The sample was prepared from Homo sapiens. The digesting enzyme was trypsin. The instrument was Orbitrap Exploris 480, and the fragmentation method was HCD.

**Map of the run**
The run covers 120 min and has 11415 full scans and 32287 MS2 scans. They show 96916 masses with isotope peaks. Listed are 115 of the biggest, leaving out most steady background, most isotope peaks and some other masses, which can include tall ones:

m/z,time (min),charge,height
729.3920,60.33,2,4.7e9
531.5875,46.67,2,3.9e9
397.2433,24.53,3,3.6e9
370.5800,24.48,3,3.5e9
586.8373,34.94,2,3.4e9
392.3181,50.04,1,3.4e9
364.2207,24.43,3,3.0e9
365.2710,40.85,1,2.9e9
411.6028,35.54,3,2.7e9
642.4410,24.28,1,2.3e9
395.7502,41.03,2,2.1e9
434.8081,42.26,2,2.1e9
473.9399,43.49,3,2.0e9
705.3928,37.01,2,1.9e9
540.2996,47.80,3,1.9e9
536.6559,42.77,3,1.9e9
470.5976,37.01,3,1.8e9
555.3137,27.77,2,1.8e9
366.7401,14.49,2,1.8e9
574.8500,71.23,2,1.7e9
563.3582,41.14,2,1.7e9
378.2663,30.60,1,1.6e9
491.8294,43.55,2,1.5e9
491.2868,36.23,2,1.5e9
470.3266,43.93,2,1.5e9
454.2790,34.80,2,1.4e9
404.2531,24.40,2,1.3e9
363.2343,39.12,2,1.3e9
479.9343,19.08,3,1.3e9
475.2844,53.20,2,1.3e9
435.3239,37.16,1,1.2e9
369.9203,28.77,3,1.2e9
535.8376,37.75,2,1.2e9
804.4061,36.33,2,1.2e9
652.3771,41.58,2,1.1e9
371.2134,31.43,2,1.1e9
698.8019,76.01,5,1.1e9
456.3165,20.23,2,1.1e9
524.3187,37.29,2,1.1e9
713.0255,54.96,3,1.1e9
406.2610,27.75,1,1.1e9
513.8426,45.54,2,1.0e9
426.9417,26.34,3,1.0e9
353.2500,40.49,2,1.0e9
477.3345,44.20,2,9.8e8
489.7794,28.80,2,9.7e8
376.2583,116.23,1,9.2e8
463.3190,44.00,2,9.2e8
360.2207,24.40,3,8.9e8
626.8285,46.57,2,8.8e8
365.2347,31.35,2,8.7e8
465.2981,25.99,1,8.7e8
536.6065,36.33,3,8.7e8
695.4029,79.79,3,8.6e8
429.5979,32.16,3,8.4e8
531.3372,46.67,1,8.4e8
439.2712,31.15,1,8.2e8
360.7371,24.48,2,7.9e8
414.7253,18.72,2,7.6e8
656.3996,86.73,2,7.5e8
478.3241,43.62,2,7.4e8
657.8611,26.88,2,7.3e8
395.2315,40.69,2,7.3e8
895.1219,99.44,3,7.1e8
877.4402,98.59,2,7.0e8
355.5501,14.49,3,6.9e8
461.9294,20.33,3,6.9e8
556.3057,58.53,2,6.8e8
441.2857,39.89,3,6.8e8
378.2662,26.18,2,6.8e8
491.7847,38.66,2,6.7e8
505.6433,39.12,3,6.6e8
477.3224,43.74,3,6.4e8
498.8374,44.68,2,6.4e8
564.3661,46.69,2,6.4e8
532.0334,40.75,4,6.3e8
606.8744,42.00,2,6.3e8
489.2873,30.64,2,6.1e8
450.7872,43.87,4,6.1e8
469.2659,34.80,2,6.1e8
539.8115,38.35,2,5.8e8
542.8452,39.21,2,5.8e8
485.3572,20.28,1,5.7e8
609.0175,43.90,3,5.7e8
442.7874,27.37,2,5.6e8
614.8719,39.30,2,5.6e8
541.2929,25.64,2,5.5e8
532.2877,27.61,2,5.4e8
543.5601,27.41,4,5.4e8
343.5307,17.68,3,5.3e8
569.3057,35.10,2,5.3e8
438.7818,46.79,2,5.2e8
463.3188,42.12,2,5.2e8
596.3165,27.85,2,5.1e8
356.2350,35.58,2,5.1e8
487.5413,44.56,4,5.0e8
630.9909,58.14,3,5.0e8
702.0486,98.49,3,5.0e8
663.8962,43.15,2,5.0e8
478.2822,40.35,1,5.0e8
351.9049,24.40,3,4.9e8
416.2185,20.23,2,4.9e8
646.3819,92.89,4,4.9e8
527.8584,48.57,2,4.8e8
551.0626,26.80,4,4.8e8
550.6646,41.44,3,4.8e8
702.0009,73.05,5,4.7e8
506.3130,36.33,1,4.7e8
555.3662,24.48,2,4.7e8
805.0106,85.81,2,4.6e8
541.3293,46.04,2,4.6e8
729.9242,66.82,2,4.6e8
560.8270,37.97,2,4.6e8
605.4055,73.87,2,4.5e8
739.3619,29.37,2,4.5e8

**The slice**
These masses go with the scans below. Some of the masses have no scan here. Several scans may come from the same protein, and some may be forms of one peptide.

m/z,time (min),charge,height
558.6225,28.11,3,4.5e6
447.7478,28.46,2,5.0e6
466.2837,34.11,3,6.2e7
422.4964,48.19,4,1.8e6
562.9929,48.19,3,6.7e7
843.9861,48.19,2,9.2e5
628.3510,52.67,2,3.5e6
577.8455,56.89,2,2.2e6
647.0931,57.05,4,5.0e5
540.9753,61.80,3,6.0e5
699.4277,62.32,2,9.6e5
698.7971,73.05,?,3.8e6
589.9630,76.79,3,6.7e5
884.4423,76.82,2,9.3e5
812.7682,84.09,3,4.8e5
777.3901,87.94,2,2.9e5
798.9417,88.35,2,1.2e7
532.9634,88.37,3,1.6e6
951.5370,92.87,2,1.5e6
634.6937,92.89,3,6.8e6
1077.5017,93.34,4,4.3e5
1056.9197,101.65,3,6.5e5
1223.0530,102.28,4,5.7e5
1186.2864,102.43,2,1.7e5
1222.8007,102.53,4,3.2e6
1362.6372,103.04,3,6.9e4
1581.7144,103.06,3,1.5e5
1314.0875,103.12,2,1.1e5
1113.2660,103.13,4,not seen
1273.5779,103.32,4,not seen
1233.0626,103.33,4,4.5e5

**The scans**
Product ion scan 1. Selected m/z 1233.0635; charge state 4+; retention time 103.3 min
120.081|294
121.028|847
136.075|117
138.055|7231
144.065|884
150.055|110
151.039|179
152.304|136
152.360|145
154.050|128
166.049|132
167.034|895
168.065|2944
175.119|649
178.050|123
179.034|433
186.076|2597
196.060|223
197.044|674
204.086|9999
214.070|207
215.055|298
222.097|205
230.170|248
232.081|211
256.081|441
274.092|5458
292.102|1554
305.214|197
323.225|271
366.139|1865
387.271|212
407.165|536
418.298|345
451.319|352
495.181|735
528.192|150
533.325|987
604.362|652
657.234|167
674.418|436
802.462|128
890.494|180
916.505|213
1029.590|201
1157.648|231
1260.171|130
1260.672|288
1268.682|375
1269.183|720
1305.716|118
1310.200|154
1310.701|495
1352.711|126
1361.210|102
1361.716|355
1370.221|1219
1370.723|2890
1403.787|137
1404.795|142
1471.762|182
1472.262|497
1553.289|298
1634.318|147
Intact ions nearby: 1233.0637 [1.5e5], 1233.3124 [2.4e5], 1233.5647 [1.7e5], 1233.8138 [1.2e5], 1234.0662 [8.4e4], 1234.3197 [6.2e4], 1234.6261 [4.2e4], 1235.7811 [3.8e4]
Top candidate: [+304.2071]-LDAPTNLQFVNETDSTVLVR with an N-glycan of about 2393 Da, composition not settled, 0.90
From: Fibronectin (FN1, P02751)
Interpreted peaks:
- imm F, 120.081
- HexNAc fragment, 138.055
- HexNAc fragment, 144.065
- HexNAc-2H2O, 168.065
- y1, 175.119
- HexNAc-H2O, 186.076
- HexNAc, 204.086
- NeuAc-H2O, 274.092
- NeuAc, 292.102
- whole tag, 305.214
- HexHexNAc, 366.139
- y3, 387.271
- b1, 418.298
- Hex2HexNAc, 528.192
- b2, 533.325
- b3, 604.362
- HexHexNAcNeuAc, 657.234
- y6, 674.418
- b5, 802.462
- y8, 890.494
- b6, 916.505
- b7, 1029.590
- b8, 1157.648
- Y0^2+, 1268.682
- Y0^2+ M+1, 1269.183
- y12-H2O, 1361.716
- Y1^2+, 1370.221
- Y1^2+ M+1, 1370.723
- b10, 1403.787
- b10 M+1, 1404.795
- Y2^2+, 1471.762
- Y2^2+ M+1, 1472.262

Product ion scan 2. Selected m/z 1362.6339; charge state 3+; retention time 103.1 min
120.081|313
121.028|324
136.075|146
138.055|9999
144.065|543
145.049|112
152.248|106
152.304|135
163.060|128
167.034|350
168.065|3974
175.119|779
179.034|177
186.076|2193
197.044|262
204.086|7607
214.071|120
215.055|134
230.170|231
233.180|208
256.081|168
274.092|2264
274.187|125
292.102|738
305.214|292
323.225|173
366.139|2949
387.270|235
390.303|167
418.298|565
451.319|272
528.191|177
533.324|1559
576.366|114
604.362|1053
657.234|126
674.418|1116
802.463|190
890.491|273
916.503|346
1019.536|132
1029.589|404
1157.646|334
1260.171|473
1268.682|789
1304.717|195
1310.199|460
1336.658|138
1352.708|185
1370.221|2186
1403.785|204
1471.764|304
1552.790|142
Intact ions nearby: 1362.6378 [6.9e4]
Top candidate: [+304.2071]-LDAPTNLQFVN[+1548.5448]ETDSTVLVR with an M+1 precursor, 0.90
From: Fibronectin (FN1, P02751)
Interpreted peaks:
- imm F, 120.081
- HexNAc fragment, 138.055
- HexNAc fragment, 144.065
- HexNAc-2H2O, 168.065
- y1, 175.119
- HexNAc-H2O, 186.076
- HexNAc, 204.086
- NeuAc-H2O, 274.092
- y2, 274.187
- NeuAc, 292.102
- whole tag, 305.214
- HexHexNAc, 366.139
- y3, 387.270
- a1, 390.303
- b1, 418.298
- Hex2HexNAc, 528.191
- b2, 533.324
- a3, 576.366
- b3, 604.362
- HexHexNAcNeuAc, 657.234
- y6, 674.418
- b5, 802.463
- y8, 890.491
- b6, 916.503
- y9, 1019.536
- b7, 1029.589
- b8, 1157.646
- Y0^2+, 1268.682
- b9, 1304.717
- Y1^2+, 1370.221
- b10, 1403.785
- Y2^2+, 1471.764
- Y3^2+, 1552.790

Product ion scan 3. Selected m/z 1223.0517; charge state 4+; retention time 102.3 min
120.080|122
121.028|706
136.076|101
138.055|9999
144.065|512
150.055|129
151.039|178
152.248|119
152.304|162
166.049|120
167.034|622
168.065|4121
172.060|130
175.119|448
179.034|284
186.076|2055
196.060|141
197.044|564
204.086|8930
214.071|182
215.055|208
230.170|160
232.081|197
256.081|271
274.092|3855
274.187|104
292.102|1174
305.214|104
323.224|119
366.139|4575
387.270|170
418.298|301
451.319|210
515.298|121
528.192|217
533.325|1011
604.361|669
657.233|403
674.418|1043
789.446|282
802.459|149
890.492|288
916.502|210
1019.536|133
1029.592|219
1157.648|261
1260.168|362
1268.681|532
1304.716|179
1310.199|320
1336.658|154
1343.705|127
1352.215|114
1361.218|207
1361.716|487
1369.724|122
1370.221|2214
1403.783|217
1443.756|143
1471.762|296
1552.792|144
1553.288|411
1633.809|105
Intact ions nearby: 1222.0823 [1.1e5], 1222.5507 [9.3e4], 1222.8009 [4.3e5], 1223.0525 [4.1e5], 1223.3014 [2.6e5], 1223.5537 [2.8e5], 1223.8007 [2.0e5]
Top candidate: [+304.2071]-LDAPTNLQFVNETDSTVLVR carrying about 2353 Da of N-glycan of unsettled composition, 0.90
From: Fibronectin (FN1, P02751)
Interpreted peaks:
- imm F, 120.080
- HexNAc fragment, 138.055
- HexNAc fragment, 144.065
- HexNAc-2H2O, 168.065
- y1, 175.119
- HexNAc-H2O, 186.076
- HexNAc, 204.086
- y2, 274.187
- whole tag, 305.214
- HexHexNAc, 366.139
- y3, 387.270
- b1, 418.298
- Hex2HexNAc, 528.192
- b2, 533.325
- b3, 604.361
- y6, 674.418
- y7, 789.446
- b5, 802.459
- y8, 890.492
- b6, 916.502
- y9, 1019.536
- b7, 1029.592
- b8, 1157.648
- Y0^2+, 1268.681
- b9, 1304.716
- Y1^2+, 1370.221
- b10, 1403.783
- Y2^2+, 1471.762
- Y3^2+, 1552.792
- Y3^2+ M+1, 1553.288
- Y4^2+, 1633.809

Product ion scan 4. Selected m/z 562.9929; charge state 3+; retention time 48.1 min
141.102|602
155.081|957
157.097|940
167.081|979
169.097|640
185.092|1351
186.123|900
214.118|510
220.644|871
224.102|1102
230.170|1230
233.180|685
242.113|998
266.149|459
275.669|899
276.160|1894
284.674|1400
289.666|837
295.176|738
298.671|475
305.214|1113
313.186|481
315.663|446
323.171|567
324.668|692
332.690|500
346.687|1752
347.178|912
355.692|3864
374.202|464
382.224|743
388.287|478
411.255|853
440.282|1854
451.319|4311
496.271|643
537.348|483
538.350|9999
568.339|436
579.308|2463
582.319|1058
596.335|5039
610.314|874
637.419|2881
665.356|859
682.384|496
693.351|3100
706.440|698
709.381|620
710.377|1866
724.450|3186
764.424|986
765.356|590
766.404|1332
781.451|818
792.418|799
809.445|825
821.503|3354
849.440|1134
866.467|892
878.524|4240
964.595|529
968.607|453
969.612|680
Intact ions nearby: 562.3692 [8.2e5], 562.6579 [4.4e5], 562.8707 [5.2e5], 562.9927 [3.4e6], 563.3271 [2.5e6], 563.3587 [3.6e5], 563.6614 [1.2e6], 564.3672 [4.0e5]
Top candidate: [+304.2071]-QYNVGPSVSK[+304.2071], 0.99
From: Fibronectin (FN1, P02751)
Interpreted peaks:
- int. GP, 155.081
- int. VG, 157.097
- int. PS-H2O, 167.081
- int. PS, 185.092
- int. NV-CO, 186.123
- int. NV, 214.118
- int. GPS-H2O, 224.102
- int. GPS, 242.113
- whole tag, 305.214
- y5^2+, 411.255
- y1, 451.319
- y2, 538.350
- a2, 568.339
- b2-NH3, 579.308
- b2, 596.335
- y3, 637.419
- a3, 682.384
- b3-NH3, 693.351
- y4-H2O, 706.440
- b3, 710.377
- y4, 724.450
- a4, 781.451
- b4-NH3, 792.418
- b4, 809.445
- y5, 821.503
- b5-NH3, 849.440
- b5, 866.467
- y6, 878.524

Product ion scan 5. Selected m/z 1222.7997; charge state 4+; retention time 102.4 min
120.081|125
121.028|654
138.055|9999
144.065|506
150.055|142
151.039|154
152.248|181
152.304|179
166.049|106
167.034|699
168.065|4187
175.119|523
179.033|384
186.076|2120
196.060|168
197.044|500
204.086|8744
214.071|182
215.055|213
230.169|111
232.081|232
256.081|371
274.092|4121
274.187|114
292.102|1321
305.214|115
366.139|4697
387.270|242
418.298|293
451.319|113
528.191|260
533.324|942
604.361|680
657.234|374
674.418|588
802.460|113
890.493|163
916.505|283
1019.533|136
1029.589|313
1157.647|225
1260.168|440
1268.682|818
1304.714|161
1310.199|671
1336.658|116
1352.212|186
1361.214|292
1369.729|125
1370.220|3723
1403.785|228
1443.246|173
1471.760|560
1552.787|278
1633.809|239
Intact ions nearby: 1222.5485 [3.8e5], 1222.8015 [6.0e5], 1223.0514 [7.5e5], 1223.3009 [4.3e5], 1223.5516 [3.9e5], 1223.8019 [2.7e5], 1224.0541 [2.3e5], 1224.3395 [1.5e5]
Top candidate: [+304.2071]-LDAPTNLQFVN[+2350.8304]ETDSTVLVR with an M+1 precursor, 0.90
From: Fibronectin (FN1, P02751)
Interpreted peaks:
- imm F, 120.081
- HexNAc fragment, 138.055
- HexNAc fragment, 144.065
- HexNAc-2H2O, 168.065
- y1, 175.119
- HexNAc-H2O, 186.076
- HexNAc, 204.086
- NeuAc-H2O, 274.092
- y2, 274.187
- NeuAc, 292.102
- whole tag, 305.214
- HexHexNAc, 366.139
- y3, 387.270
- b1, 418.298
- Hex2HexNAc, 528.191
- b2, 533.324
- b3, 604.361
- HexHexNAcNeuAc, 657.234
- y6, 674.418
- b5, 802.460
- y8, 890.493
- b6, 916.505
- y9, 1019.533
- b7, 1029.589
- b8, 1157.647
- Y0^2+, 1268.682
- b9, 1304.714
- Y1^2+, 1370.220
- b10, 1403.785
- Y1+Fuc^2+, 1443.246
- Y2^2+, 1471.760
- Y3^2+, 1552.787
- Y4^2+, 1633.809

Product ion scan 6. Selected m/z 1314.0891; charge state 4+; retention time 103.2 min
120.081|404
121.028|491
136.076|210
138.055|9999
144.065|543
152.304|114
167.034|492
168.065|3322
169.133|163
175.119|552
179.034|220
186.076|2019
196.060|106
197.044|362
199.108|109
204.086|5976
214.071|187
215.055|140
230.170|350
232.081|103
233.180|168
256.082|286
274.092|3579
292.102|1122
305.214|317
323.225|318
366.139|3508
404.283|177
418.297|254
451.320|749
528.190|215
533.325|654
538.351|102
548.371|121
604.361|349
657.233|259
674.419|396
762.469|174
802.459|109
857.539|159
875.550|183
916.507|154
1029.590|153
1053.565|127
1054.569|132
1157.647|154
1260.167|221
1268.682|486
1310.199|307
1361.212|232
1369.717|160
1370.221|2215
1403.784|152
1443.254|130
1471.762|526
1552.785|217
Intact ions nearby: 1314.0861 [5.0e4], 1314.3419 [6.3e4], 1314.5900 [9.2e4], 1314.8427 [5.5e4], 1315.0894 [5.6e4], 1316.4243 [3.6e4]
Top candidate: [+304.2071]-LDAPTNLQFVN[+2715.9626]ETDSTVLVR with an M+1 precursor, 0.90
From: Fibronectin (FN1, P02751)
Interpreted peaks:
- imm F, 120.081
- HexNAc fragment, 138.055
- HexNAc fragment, 144.065
- HexNAc-2H2O, 168.065
- y1, 175.119
- HexNAc-H2O, 186.076
- int. PT, 199.108
- HexNAc, 204.086
- NeuAc-H2O, 274.092
- NeuAc, 292.102
- whole tag, 305.214
- HexHexNAc, 366.139
- b1, 418.297
- Hex2HexNAc, 528.190
- b2, 533.325
- b3, 604.361
- HexHexNAcNeuAc, 657.233
- y6, 674.419
- b5, 802.459
- b6, 916.507
- b7, 1029.590
- b8, 1157.647
- Y0^2+, 1268.682
- Y1^2+, 1370.221
- b10, 1403.784
- Y1+Fuc^2+, 1443.254
- Y2^2+, 1471.762
- Y3^2+, 1552.785

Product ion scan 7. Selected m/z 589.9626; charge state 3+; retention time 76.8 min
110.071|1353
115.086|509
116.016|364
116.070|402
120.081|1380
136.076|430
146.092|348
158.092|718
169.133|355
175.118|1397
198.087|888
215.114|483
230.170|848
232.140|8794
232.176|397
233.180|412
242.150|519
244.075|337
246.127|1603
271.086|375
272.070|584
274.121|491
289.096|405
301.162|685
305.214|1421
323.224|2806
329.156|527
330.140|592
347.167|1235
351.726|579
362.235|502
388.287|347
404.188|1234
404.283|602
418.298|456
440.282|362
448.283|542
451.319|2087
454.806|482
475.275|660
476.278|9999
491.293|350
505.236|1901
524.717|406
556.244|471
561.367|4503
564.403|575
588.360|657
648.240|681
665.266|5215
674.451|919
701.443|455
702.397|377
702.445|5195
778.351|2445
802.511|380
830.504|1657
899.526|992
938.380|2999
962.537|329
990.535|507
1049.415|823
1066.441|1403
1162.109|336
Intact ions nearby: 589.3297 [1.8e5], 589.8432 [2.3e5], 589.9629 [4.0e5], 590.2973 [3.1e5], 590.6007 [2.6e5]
Top candidate: [+304.2071]-GNLLQC[+57.0215]IC[+57.0215]TGN[+0.9840]GR, 0.99
From: Fibronectin (FN1, P02751)
Interpreted peaks:
- y1-NH3, 158.092
- y1, 175.118
- y2-NH3, 215.114
- y2, 232.140
- int. LQ, 242.150
- int. C[+57.0215]I-CO, 246.127
- int. C[+57.0215]I, 274.121
- int. QC[+57.0215], 289.096
- whole tag, 305.214
- y3-H2O, 329.156
- y3-NH3, 330.140
- y3, 347.167
- b1, 362.235
- y4, 404.188
- a2, 448.283
- b2, 476.278
- y5, 505.236
- y9-H2O^2+, 524.717
- a3, 561.367
- y6-NH3, 648.240
- y6, 665.266
- a4, 674.451
- b4, 702.445
- y7, 778.351
- a5, 802.511
- b5, 830.504
- y8, 938.380
- a6, 962.537
- b6, 990.535
- y9-NH3, 1049.415
- y9, 1066.441

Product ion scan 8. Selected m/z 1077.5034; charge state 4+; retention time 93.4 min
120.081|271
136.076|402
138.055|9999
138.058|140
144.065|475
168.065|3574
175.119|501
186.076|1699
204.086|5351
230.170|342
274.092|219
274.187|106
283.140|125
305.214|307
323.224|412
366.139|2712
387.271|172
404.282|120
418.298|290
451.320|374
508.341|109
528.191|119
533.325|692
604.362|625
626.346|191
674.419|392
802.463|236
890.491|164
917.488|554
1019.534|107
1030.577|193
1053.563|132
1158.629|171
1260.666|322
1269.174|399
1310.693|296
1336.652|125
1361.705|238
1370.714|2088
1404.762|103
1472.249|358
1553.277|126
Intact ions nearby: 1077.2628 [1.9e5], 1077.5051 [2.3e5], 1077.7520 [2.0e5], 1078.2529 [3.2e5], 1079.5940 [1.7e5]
Top candidate: unknown

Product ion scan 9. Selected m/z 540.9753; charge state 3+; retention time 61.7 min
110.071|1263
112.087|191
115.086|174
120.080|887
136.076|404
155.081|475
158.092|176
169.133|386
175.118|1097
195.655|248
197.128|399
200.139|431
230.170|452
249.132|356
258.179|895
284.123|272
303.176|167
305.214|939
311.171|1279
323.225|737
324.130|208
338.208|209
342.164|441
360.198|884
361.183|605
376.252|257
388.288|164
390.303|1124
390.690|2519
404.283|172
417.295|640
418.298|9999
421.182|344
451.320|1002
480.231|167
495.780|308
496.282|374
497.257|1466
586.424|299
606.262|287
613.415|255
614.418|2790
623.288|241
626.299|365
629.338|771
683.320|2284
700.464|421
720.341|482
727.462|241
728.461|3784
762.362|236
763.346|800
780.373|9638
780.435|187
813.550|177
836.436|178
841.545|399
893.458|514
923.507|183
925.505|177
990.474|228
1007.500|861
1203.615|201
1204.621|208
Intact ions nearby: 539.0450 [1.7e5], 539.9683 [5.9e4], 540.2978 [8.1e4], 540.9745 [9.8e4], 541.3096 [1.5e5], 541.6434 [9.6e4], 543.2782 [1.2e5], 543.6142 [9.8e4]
Top candidate: [+304.2071]-IPVNLPGEHGQR, 0.99
From: Fibronectin (FN1, P02751)
Interpreted peaks:
- imm H, 110.071
- imm R-NH3, 112.087
- int. PG, 155.081
- y1-NH3, 158.092
- int. PV-CO, 169.133
- y1, 175.118
- int. PV, 197.128
- y4^2+, 249.132
- int. PGE, 284.123
- y2, 303.176
- whole tag, 305.214
- int. PVN, 311.171
- int. GEH, 324.130
- y6^2+, 342.164
- y3, 360.198
- a1, 390.303
- y7^2+, 390.690
- b1, 418.298
- int. PGEH, 421.182
- y4-NH3, 480.231
- y4, 497.257
- a3, 586.424
- int. PGEHGQ, 606.262
- b3, 614.418
- y5, 626.299
- y6, 683.320
- a4, 700.464
- b4, 728.461
- y7-H2O, 762.362
- y7-NH3, 763.346
- y7, 780.373
- a5, 813.550
- b5, 841.545
- y8, 893.458
- y9-NH3, 990.474
- y9, 1007.500
- y11, 1203.615
- y11 M+1, 1204.621

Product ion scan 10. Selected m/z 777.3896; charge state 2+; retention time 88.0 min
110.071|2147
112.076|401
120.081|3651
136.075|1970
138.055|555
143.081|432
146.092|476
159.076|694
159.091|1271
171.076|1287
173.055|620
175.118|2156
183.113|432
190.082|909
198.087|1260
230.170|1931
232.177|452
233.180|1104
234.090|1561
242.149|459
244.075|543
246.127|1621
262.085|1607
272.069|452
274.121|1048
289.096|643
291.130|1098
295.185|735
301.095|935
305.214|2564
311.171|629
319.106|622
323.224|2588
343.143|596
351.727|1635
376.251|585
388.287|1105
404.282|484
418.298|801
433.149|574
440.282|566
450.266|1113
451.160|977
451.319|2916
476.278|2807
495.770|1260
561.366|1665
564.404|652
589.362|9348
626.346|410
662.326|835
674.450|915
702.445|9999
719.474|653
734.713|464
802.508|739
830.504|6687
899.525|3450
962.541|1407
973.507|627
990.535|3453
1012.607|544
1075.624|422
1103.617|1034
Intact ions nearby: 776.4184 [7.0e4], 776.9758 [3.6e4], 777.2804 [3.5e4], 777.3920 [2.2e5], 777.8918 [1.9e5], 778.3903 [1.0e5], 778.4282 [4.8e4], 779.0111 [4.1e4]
Relative to scan 7, the neutral mass is about 214.10 Da lighter. Recurring here: scan 7's b2, b4, b5 and b6. Moved by the same mass: that scan's y4 to 190.082 (y2 here), y5 to 291.130 (y3 here), y6 to 451.160 (y4 here).
Top candidate: [+304.2071]-GNLLQC[+57.0215]IC[+57.0215]TGN, 0.99
From: Fibronectin (FN1, P02751)
Interpreted peaks:
- int. TG, 159.076
- y2-NH3, 173.055
- y2, 190.082
- int. C[+57.0215]T-CO, 234.090
- int. LQ, 242.149
- int. C[+57.0215]T-H2O, 244.075
- int. C[+57.0215]I-CO, 246.127
- int. C[+57.0215]T, 262.085
- int. C[+57.0215]I, 274.121
- int. QC[+57.0215], 289.096
- y3, 291.130
- int. C[+57.0215]TG-H2O, 301.095
- whole tag, 305.214
- int. C[+57.0215]TG, 319.106
- y4-H2O, 433.149
- y4, 451.160
- b2, 476.278
- a3, 561.366
- b3, 589.362
- a4, 674.450
- b4, 702.445
- a5, 802.508
- b5, 830.504
- a6, 962.541
- b6-NH3, 973.507
- b6, 990.535
- a7, 1075.624
- b7, 1103.617

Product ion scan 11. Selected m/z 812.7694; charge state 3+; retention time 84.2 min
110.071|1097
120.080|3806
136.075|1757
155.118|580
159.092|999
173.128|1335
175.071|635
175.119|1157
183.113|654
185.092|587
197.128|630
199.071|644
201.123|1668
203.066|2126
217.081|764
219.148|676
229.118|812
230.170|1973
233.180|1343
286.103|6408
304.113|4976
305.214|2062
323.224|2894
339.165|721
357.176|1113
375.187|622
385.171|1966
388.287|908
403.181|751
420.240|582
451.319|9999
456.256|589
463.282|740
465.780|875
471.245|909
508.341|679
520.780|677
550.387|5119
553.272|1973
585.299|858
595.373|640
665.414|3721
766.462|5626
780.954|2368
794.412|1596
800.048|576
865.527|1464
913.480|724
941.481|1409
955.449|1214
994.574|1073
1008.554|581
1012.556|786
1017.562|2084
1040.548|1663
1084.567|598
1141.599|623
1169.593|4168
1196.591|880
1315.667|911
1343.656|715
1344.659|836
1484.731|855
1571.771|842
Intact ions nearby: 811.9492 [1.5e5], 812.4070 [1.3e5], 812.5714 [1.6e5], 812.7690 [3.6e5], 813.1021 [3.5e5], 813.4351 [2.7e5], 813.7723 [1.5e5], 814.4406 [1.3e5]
Top candidate: SDTVPSPRDLQFVEVTDVK[+304.2071], 0.99
From: Fibronectin (FN1, P02751)
Interpreted peaks:
- imm F, 120.080
- int. TV-CO, 173.128
- a2, 175.071
- int. TV-H2O, 183.113
- int. PS, 185.092
- int. VP, 197.128
- int. DT-H2O, 199.071
- int. TV, 201.123
- b2, 203.066
- int. DT, 217.081
- int. DL, 229.118
- b3-H2O, 286.103
- b3, 304.113
- whole tag, 305.214
- int. DLQ, 357.176
- a4, 375.187
- b4-H2O, 385.171
- b4, 403.181
- y1, 451.319
- y2, 550.387
- int. PSPRD, 553.272
- y3, 665.414
- y4, 766.462
- y5, 865.527
- b9, 955.449
- y6, 994.574
- y15-H2O^2+, 1008.554
- y15^2+, 1017.562
- b11, 1196.591
- a12, 1315.667
- b12, 1343.656
- b12 M+1, 1344.659
- b14, 1571.771

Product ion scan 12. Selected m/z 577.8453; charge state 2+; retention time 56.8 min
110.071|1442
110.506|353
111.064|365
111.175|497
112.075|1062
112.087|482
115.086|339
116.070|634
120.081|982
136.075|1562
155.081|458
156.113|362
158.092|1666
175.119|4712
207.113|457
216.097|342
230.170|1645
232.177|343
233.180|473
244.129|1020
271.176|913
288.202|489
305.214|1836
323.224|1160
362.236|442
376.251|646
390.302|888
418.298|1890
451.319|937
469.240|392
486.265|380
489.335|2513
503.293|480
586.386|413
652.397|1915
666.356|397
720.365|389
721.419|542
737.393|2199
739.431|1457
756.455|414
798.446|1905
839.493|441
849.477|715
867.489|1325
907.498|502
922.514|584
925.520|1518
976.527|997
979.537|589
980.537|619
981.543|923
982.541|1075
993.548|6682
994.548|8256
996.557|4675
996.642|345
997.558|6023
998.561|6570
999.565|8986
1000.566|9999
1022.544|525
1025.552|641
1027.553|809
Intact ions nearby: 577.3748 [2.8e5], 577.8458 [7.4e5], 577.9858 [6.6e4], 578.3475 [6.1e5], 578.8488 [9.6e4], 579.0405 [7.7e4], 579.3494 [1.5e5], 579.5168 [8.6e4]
Top candidate: [+304.2071]-IAYSQLR, 0.99
From: Fibronectin (FN1, P02751)
Interpreted peaks:
- imm R-NH3, 112.087
- imm Y, 136.075
- y1-NH3, 158.092
- y1, 175.119
- y2-NH3, 271.176
- y2, 288.202
- whole tag, 305.214
- a1, 390.302
- b1, 418.298
- y4-NH3, 486.265
- b2, 489.335
- y4, 503.293
- b3, 652.397
- y5, 666.356
- y6-NH3, 720.365
- b4-H2O, 721.419
- y6, 737.393
- b4, 739.431
- a5, 839.493
- b5-H2O, 849.477
- b5, 867.489

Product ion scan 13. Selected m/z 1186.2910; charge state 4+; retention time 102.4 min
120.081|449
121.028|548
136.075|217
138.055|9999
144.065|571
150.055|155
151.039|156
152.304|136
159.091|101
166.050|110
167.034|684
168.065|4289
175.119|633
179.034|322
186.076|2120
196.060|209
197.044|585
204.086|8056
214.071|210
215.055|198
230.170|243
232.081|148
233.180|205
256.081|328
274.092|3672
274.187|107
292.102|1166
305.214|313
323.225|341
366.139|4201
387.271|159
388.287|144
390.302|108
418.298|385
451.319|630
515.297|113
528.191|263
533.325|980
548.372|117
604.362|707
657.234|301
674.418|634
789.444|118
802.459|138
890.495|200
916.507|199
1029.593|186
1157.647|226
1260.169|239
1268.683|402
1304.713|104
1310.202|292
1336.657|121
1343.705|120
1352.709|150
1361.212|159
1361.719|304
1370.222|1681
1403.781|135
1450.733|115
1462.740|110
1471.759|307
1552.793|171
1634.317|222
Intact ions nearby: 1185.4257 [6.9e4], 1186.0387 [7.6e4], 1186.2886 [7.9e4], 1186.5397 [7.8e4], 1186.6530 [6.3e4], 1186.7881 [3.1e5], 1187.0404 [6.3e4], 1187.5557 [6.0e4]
Top candidate: [+304.2071]-LDAPTNLQFVN[+2204.7724]ETDSTVLVR with an M+1 precursor, 0.90
From: Fibronectin (FN1, P02751)
Interpreted peaks:
- imm F, 120.081
- HexNAc fragment, 138.055
- HexNAc fragment, 144.065
- HexNAc-2H2O, 168.065
- y1, 175.119
- HexNAc-H2O, 186.076
- HexNAc, 204.086
- NeuAc-H2O, 274.092
- y2, 274.187
- NeuAc, 292.102
- whole tag, 305.214
- HexHexNAc, 366.139
- y3, 387.271
- a1, 390.302
- b1, 418.298
- Hex2HexNAc, 528.191
- b2, 533.325
- b3, 604.362
- HexHexNAcNeuAc, 657.234
- y6, 674.418
- y7, 789.444
- b5, 802.459
- y8, 890.495
- b6, 916.507
- b7, 1029.593
- b8, 1157.647
- Y0^2+, 1268.683
- b9, 1304.713
- Y1^2+, 1370.222
- b10, 1403.781
- Y2^2+, 1471.759
- Y3^2+, 1552.793

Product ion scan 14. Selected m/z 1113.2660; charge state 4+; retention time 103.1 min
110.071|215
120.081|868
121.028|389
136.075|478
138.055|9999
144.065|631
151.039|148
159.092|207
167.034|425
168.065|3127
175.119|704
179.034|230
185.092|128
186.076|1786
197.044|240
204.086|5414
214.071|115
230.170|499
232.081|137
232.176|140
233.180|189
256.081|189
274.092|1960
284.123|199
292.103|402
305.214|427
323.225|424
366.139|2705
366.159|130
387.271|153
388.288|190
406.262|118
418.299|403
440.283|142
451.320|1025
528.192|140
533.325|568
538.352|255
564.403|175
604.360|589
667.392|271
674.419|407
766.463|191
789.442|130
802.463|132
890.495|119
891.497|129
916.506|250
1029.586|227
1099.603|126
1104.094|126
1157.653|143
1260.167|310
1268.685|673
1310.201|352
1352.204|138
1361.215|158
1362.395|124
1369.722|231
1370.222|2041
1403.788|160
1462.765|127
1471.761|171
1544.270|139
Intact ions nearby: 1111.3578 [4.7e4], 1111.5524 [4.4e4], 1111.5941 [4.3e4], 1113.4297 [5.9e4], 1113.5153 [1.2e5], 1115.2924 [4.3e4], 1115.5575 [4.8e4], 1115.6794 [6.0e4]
Top candidate: [+304.2071]-LDAPTNLQFVN[+1913.6770]ETDSTVLVR, 0.90
From: Fibronectin (FN1, P02751)
Interpreted peaks:
- imm F, 120.081
- HexNAc fragment, 138.055
- HexNAc fragment, 144.065
- HexNAc-2H2O, 168.065
- y1, 175.119
- HexNAc-H2O, 186.076
- HexNAc, 204.086
- NeuAc-H2O, 274.092
- int. DAP, 284.123
- NeuAc, 292.103
- whole tag, 305.214
- HexHexNAc, 366.139
- y3, 387.271
- b1, 418.299
- Hex2HexNAc, 528.192
- b2, 533.325
- b3, 604.360
- y6, 674.419
- y7, 789.442
- b5, 802.463
- y8, 890.495
- y8 M+1, 891.497
- b6, 916.506
- b7, 1029.586
- b8, 1157.653
- Y0^2+, 1268.685
- Y1^2+, 1370.222
- b10, 1403.788
- Y2^2+, 1471.761

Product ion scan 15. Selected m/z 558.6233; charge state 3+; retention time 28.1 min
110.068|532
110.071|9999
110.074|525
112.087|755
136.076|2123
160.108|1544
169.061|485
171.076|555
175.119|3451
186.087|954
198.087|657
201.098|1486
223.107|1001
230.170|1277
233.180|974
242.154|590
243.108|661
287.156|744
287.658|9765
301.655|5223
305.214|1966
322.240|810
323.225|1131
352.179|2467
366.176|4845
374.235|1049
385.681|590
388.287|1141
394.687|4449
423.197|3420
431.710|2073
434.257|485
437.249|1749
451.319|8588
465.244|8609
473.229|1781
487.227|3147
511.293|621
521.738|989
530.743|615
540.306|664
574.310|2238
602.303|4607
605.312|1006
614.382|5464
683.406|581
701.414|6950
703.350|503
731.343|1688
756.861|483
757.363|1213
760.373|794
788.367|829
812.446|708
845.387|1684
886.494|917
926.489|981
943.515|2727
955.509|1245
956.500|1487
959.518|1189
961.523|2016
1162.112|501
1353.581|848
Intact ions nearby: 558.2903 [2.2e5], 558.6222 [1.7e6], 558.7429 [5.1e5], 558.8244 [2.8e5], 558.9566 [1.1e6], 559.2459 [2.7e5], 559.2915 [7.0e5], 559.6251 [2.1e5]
Top candidate: [+304.2071]-C[+57.0215]HEGGQSYK[+304.2071], 0.99
From: Fibronectin (FN1, P02751)
Interpreted peaks:
- imm H, 110.071
- imm Y, 136.076
- int. GQ, 186.087
- int. GGQ, 243.108
- b2^2+, 301.655
- whole tag, 305.214
- b3^2+, 366.176
- b4-H2O^2+, 385.681
- b4^2+, 394.687
- b5^2+, 423.197
- a1, 437.249
- y1, 451.319
- b1, 465.244
- b6^2+, 487.227
- b7-H2O^2+, 521.738
- b7^2+, 530.743
- a2, 574.310
- b2, 602.303
- y8^2+, 605.312
- y2, 614.382
- y3-H2O, 683.406
- y3, 701.414
- a3, 703.350
- b3, 731.343
- a4, 760.373
- b4, 788.367
- y4-NH3, 812.446
- b5, 845.387
- y5, 886.494
- y6-NH3, 926.489
- y6, 943.515

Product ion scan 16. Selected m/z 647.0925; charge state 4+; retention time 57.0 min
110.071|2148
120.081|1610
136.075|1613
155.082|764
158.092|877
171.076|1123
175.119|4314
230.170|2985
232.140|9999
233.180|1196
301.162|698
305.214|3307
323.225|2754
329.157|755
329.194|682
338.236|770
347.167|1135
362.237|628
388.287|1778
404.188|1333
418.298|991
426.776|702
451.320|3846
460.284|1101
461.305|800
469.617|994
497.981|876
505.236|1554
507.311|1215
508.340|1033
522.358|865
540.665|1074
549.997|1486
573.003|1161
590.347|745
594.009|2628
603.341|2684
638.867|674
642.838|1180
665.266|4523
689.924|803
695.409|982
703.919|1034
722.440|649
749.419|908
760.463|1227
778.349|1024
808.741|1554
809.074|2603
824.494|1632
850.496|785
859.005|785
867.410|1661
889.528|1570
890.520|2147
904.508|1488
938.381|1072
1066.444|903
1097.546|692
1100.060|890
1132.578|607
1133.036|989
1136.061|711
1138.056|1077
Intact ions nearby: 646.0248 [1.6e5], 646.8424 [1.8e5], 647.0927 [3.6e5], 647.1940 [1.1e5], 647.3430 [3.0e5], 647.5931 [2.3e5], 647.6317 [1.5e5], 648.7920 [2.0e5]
Relative to scan 7, this peptide measures about 817.47 Da heavier. Shared peaks include that scan's y2, y3, y4, y5, y6, y7, y8 and y9.
Top candidate: [+304.2071]-K[+304.2071]DNRGNLLQC[+57.0215]IC[+57.0215]TGN[+0.9840]GR, 0.99
From: Fibronectin (FN1, P02751)
Interpreted peaks:
- y1-NH3, 158.092
- y1, 175.119
- y2, 232.140
- whole tag, 305.214
- y3-H2O, 329.157
- y3, 347.167
- y4, 404.188
- b2^2+, 426.776
- b7^3+, 469.617
- y5, 505.236
- b8^3+, 507.311
- b9^3+, 549.997
- b10^3+, 603.341
- b6-NH3^2+, 638.867
- precursor-NH3^4+, 642.838
- y6, 665.266
- b7-NH3^2+, 695.409
- b7^2+, 703.919
- b8^2+, 760.463
- y7, 778.349
- b9^2+, 824.494
- y15^2+, 867.410
- b10^2+, 904.508
- y8, 938.381
- y9, 1066.444

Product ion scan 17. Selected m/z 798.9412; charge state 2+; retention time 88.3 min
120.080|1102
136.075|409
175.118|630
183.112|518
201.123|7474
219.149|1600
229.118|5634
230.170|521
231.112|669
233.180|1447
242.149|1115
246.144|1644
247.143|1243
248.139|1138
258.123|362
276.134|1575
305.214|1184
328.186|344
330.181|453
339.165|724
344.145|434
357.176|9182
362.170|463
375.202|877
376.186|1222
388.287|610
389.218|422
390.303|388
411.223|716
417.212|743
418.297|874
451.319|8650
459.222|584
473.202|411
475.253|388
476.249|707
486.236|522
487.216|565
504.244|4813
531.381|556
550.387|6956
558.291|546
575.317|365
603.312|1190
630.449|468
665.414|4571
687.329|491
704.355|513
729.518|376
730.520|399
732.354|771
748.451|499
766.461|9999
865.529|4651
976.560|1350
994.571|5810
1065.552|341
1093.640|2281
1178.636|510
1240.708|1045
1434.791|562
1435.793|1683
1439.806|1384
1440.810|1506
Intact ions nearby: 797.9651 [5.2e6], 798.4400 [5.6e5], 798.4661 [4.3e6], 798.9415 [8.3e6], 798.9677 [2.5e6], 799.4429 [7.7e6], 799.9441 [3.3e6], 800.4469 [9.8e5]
Against scan 11, the neutral mass is about 839.42 Da lighter. The peaks in common include scan 11's y1, y2, y3, y4, y5 and y6. Moved by the same mass: scan 11's b11 to 357.176 (b3 here), b12 to 504.244 (b4 here), b14 to 732.354 (b6 here).
Top candidate: DLQFVEVTDVK[+304.2071], 0.99
From: Fibronectin (FN1, P02751)
Interpreted peaks:
- imm F, 120.080
- a2, 201.123
- int. FV-CO, 219.149
- b2, 229.118
- int. LQ, 242.149
- int. FV, 247.143
- int. QF-CO, 248.139
- int. QF, 276.134
- whole tag, 305.214
- int. VEV, 328.186
- b3-H2O, 339.165
- b3, 357.176
- int. QFV, 375.202
- int. FVE, 376.186
- int. LQF, 389.218
- y1, 451.319
- int. FVEV, 475.253
- a4, 476.249
- b4-H2O, 486.236
- b4-NH3, 487.216
- b4, 504.244
- y2, 550.387
- a5, 575.317
- b5, 603.312
- y3, 665.414
- a6, 704.355
- b6, 732.354
- y4-H2O, 748.451
- y4, 766.461
- y5, 865.529
- y6-H2O, 976.560
- y6, 994.571
- y7, 1093.640
- y8, 1240.708

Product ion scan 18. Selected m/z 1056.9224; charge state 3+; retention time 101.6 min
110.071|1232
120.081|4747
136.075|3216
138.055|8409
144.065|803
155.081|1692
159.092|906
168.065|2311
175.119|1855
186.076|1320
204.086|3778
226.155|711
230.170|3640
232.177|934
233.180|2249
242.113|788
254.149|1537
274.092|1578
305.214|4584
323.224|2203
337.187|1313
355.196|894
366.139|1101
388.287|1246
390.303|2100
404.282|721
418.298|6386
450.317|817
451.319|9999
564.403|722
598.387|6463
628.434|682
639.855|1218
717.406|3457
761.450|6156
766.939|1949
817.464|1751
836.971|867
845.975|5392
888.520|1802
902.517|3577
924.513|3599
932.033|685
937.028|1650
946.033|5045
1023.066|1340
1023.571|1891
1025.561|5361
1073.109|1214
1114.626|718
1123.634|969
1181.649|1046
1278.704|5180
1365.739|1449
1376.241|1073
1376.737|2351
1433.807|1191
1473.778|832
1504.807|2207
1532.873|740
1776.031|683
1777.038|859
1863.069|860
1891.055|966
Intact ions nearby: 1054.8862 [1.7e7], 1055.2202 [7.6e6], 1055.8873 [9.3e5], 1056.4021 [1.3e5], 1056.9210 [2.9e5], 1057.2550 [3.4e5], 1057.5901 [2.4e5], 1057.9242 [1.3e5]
Top candidate: [+304.2071]-LPISRNTFAEVTGLSPGVTYYFK[+304.2071], 0.99
From: Fibronectin (FN1, P02751)
Interpreted peaks:
- imm F, 120.081
- imm Y, 136.075
- int. PG, 155.081
- int. SPG, 242.113
- int. PGV, 254.149
- whole tag, 305.214
- int. GLSP, 355.196
- a1, 390.303
- b1, 418.298
- y1, 451.319
- y2, 598.387
- b3, 628.434
- y8^2+, 639.855
- b10^2+, 717.406
- y3, 761.450
- b11^2+, 766.939
- b12^2+, 817.464
- b13-H2O^2+, 836.971
- b13^2+, 845.975
- b14^2+, 902.517
- y4, 924.513
- b15-H2O^2+, 937.028
- b15^2+, 946.033
- b17^2+, 1023.066
- b17^2+ M+1, 1023.571
- y5, 1025.561
- y7, 1181.649
- y8, 1278.704
- y9, 1365.739
- y22^2+, 1376.241
- y22^2+ M+1, 1376.737
- b10, 1433.807
- b11, 1532.873
- a15, 1863.069
- b15, 1891.055

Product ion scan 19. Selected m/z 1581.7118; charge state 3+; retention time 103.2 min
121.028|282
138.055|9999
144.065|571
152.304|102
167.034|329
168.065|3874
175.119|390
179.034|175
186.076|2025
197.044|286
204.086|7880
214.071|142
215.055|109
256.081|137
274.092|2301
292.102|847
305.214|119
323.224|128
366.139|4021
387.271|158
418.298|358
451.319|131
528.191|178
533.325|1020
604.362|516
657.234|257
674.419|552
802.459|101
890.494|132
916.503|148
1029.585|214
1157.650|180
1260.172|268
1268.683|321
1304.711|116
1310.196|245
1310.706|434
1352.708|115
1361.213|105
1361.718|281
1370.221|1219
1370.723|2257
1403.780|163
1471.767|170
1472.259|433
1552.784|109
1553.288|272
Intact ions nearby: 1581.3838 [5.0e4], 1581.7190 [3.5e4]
Top candidate: [+304.2071]-LDAPTNLQFVN[+2204.7724]ETDSTVLVR with an M+2 precursor, 0.90
From: Fibronectin (FN1, P02751)
Interpreted peaks:
- HexNAc fragment, 138.055
- HexNAc fragment, 144.065
- HexNAc-2H2O, 168.065
- y1, 175.119
- HexNAc-H2O, 186.076
- HexNAc, 204.086
- NeuAc-H2O, 274.092
- NeuAc, 292.102
- whole tag, 305.214
- HexHexNAc, 366.139
- y3, 387.271
- b1, 418.298
- Hex2HexNAc, 528.191
- b2, 533.325
- b3, 604.362
- HexHexNAcNeuAc, 657.234
- y6, 674.419
- b5, 802.459
- y8, 890.494
- b6, 916.503
- b7, 1029.585
- b8, 1157.650
- Y0^2+, 1268.683
- b9, 1304.711
- y12-H2O, 1361.718
- Y1^2+, 1370.221
- Y1^2+ M+1, 1370.723
- b10, 1403.780
- Y2^2+, 1471.767
- Y2^2+ M+1, 1472.259
- Y3^2+, 1552.784
- Y3^2+ M+1, 1553.288

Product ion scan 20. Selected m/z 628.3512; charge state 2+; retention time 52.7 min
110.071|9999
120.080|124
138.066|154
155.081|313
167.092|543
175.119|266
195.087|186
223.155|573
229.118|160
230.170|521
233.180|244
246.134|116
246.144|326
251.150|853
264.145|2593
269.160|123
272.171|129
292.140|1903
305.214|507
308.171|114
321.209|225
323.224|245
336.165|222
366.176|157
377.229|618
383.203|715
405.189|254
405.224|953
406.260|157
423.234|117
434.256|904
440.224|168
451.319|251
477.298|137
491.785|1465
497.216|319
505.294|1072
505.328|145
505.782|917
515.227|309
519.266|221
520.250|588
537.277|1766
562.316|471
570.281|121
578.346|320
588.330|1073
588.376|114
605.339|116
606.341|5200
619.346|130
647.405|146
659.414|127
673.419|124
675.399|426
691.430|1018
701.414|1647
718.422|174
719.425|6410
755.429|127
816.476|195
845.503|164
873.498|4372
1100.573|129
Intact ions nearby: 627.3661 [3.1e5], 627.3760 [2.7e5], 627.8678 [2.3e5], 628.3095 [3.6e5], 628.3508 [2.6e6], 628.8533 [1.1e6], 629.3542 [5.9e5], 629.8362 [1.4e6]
Top candidate: [+304.2071]-EATIPGHLN, 0.99
From: Fibronectin (FN1, P02751)
Interpreted peaks:
- imm H, 110.071
- int. PG, 155.081
- int. GH-CO, 167.092
- int. GH, 195.087
- int. HL-CO, 223.155
- y2-NH3, 229.118
- y2, 246.144
- int. HL, 251.150
- int. PGH, 292.140
- whole tag, 305.214
- int. GHL, 308.171
- y3-NH3, 366.176
- y3, 383.203
- int. IPGH, 405.224
- a1, 406.260
- b1, 434.256
- y4, 440.224
- a2, 477.298
- b2, 505.294
- b7^2+, 505.782
- y5-NH3, 520.250
- y5, 537.277
- a3, 578.346
- b3-H2O, 588.330
- b3, 606.341
- precursor-H2O^2+, 619.346
- a4, 691.430
- b4-H2O, 701.414
- b4, 719.425
- b5, 816.476
- a6, 845.503
- b6, 873.498

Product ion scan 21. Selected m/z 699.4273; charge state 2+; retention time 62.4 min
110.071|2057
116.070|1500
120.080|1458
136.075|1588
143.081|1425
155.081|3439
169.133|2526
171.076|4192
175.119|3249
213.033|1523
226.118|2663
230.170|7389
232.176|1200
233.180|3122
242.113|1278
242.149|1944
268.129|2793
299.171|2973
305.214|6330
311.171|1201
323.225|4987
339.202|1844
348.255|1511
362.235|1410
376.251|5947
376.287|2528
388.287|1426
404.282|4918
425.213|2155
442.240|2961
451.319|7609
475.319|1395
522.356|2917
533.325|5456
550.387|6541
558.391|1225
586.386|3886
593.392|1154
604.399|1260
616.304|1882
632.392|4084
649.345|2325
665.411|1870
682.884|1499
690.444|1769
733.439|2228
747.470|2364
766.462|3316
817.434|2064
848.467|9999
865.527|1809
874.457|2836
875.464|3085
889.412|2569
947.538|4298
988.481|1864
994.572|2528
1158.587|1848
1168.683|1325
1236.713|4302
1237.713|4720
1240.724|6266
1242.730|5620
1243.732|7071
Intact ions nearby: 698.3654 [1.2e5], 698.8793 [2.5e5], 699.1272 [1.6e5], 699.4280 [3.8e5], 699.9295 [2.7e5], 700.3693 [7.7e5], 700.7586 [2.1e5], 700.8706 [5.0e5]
Compared with scan 17, the neutral mass is about 199.03 Da lighter. Recurring here: that scan's y1, y2, y3, y4, y5 and y6. Moved by the same mass: that scan's b5 to 404.282 (b1 here), b6 to 533.325 (b2 here).
Top candidate: [+304.2071]-VEVTDVK[+304.2071], 0.99
From: Fibronectin (FN1, P02751)
Interpreted peaks:
- whole tag, 305.214
- a1, 376.287
- b1, 404.282
- y1, 451.319
- b2, 533.325
- y2, 550.387
- a3, 604.399
- b3, 632.392
- y3, 665.411
- b4, 733.439
- y4, 766.462
- b5, 848.467
- y5, 865.527
- b6, 947.538
- y6, 994.572

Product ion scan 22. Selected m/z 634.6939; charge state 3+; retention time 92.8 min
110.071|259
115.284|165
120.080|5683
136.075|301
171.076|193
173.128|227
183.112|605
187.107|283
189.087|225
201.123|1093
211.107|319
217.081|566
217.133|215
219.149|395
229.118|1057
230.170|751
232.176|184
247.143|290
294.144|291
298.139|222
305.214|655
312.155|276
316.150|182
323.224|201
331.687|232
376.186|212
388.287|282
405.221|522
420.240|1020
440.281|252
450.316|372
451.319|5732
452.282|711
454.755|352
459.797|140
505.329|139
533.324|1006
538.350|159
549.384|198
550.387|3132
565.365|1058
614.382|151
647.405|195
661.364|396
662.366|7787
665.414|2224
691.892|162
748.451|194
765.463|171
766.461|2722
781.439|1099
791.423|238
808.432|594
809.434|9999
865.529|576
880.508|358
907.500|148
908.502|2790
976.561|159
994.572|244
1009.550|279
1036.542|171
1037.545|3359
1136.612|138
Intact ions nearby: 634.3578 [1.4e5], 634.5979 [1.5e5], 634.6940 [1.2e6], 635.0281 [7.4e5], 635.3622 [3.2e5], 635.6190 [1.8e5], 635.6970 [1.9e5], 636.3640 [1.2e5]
Against scan 17, the neutral mass is about 305.19 Da heavier. The peaks in common include scan 17's y1, y2, y3, y4, y5 and y6. Shifted by that mass: scan 17's b3 to 662.366, b4 to 809.434, b5 to 908.502, b6 to 1037.545.
Top candidate: [+304.2071]-DLQ[+0.9840]FVEVTDVK[+304.2071], 0.99
From: Fibronectin (FN1, P02751)
Interpreted peaks:
- imm F, 120.080
- int. VT-CO, 173.128
- int. VT-H2O, 183.112
- int. TD-CO, 189.087
- int. VT, 201.123
- int. VE-H2O, 211.107
- int. TD, 217.081
- int. FV-CO, 219.149
- int. VE, 229.118
- int. FV, 247.143
- int. VTD-H2O, 298.139
- whole tag, 305.214
- int. VTD, 316.150
- int. Q[+0.9840]FV, 376.186
- b1, 420.240
- y1, 451.319
- a2, 505.329
- b2, 533.324
- y2, 550.387
- y3-H2O, 647.405
- b3, 662.366
- y3, 665.414
- y4-H2O, 748.451
- y4, 766.461
- a4, 781.439
- b4-H2O, 791.423
- b4, 809.434
- y5, 865.529
- a5, 880.508
- b5, 908.502
- y6-H2O, 976.561
- y6, 994.572
- a6, 1009.550
- b6, 1037.545
- b7, 1136.612

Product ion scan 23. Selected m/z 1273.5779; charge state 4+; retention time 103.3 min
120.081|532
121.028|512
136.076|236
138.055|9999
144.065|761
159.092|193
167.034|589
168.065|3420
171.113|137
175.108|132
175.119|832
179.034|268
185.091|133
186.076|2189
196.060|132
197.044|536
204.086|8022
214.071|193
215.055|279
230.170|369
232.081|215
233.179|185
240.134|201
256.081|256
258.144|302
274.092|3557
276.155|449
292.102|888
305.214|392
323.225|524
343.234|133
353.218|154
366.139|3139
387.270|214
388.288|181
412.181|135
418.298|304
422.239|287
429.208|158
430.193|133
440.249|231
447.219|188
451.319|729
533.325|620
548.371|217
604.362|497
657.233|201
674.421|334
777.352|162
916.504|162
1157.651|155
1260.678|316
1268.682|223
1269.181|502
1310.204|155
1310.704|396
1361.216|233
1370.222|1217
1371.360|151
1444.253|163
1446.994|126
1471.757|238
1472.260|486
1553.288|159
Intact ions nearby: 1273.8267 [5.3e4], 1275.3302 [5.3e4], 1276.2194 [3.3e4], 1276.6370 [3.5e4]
Top candidate: [+304.2071]-LDAPTNLQFVNETDSTVLVR carrying about 2555 Da of N-glycan of unsettled composition, 0.90
From: Fibronectin (FN1, P02751)
Interpreted peaks:
- imm F, 120.081
- HexNAc fragment, 138.055
- HexNAc fragment, 144.065
- HexNAc-2H2O, 168.065
- y1, 175.119
- HexNAc-H2O, 186.076
- HexNAc, 204.086
- NeuAc-H2O, 274.092
- NeuAc, 292.102
- whole tag, 305.214
- HexHexNAc, 366.139
- y3, 387.270
- b1, 418.298
- b2, 533.325
- b3, 604.362
- HexHexNAcNeuAc, 657.233
- y6, 674.421
- b6, 916.504
- b8, 1157.651
- Y0^2+, 1268.682
- Y0^2+ M+1, 1269.181
- Y1^2+, 1370.222
- Y2^2+, 1471.757
- Y2^2+ M+1, 1472.260

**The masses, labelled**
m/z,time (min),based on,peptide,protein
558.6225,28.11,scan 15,[+304.2071]-C[+57.0215]HEGGQSYK[+304.2071],FN1
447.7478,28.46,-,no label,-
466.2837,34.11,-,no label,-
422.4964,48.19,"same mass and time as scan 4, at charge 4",[+304.2071]-QYNVGPSVSK[+304.2071],FN1
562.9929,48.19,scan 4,[+304.2071]-QYNVGPSVSK[+304.2071],FN1
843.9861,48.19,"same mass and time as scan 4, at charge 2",[+304.2071]-QYNVGPSVSK[+304.2071],FN1
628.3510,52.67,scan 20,[+304.2071]-EATIPGHLN,FN1
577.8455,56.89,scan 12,[+304.2071]-IAYSQLR,FN1
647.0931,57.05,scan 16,[+304.2071]-K[+304.2071]DNRGNLLQC[+57.0215]IC[+57.0215]TGN[+0.9840]GR,FN1
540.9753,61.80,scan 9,[+304.2071]-IPVNLPGEHGQR,FN1
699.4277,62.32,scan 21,[+304.2071]-VEVTDVK[+304.2071],FN1
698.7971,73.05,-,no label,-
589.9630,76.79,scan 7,[+304.2071]-GNLLQC[+57.0215]IC[+57.0215]TGN[+0.9840]GR,FN1
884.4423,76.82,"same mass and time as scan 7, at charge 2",[+304.2071]-GNLLQC[+57.0215]IC[+57.0215]TGN[+0.9840]GR,FN1
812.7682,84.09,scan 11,SDTVPSPRDLQFVEVTDVK[+304.2071],FN1
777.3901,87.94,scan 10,[+304.2071]-GNLLQC[+57.0215]IC[+57.0215]TGN,FN1
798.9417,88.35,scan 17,DLQFVEVTDVK[+304.2071],FN1
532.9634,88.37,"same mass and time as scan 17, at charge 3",DLQFVEVTDVK[+304.2071],FN1
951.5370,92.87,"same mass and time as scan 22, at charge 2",[+304.2071]-DLQ[+0.9840]FVEVTDVK[+304.2071],FN1
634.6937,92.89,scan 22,[+304.2071]-DLQ[+0.9840]FVEVTDVK[+304.2071],FN1
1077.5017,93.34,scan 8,no label,-
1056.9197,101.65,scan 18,[+304.2071]-LPISRNTFAEVTGLSPGVTYYFK[+304.2071],FN1
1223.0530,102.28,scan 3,[+304.2071]-LDAPTNLQFVNETDSTVLVR carrying about 2353 Da of N-glycan of unsettled composition,FN1
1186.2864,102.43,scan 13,[+304.2071]-LDAPTNLQFVN[+2204.7724]ETDSTVLVR with an M+1 precursor,FN1
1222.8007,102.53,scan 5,[+304.2071]-LDAPTNLQFVN[+2350.8304]ETDSTVLVR with an M+1 precursor,FN1
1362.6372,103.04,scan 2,[+304.2071]-LDAPTNLQFVN[+1548.5448]ETDSTVLVR with an M+1 precursor,FN1
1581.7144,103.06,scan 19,[+304.2071]-LDAPTNLQFVN[+2204.7724]ETDSTVLVR with an M+2 precursor,FN1
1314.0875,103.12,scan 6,[+304.2071]-LDAPTNLQFVN[+2715.9626]ETDSTVLVR with an M+1 precursor,FN1
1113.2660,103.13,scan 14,[+304.2071]-LDAPTNLQFVN[+1913.6770]ETDSTVLVR,FN1
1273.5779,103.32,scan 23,"[+304.2071]-LDAPTNLQFVNETDSTVLVR, glycosylated (about 2555 Da of glycan, composition uncertain)",FN1
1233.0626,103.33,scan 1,[+304.2071]-LDAPTNLQFVNETDSTVLVR plus an N-glycan near 2393 Da; its composition is open,FN1

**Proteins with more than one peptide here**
- Scans 1, 2, 3, 4, 5, 6, 7, 9, 10, 11, 12, 13, 14, 15, 16, 17, 18, 19, 20, 21, 22 and 23: 13 peptides of Fibronectin (FN1, P02751). These scans cover residues 141-149, 249-265, 509-515, 656-664, 904-922, 942-976, 997-1016 and 1041-1050 of its 2477 residues.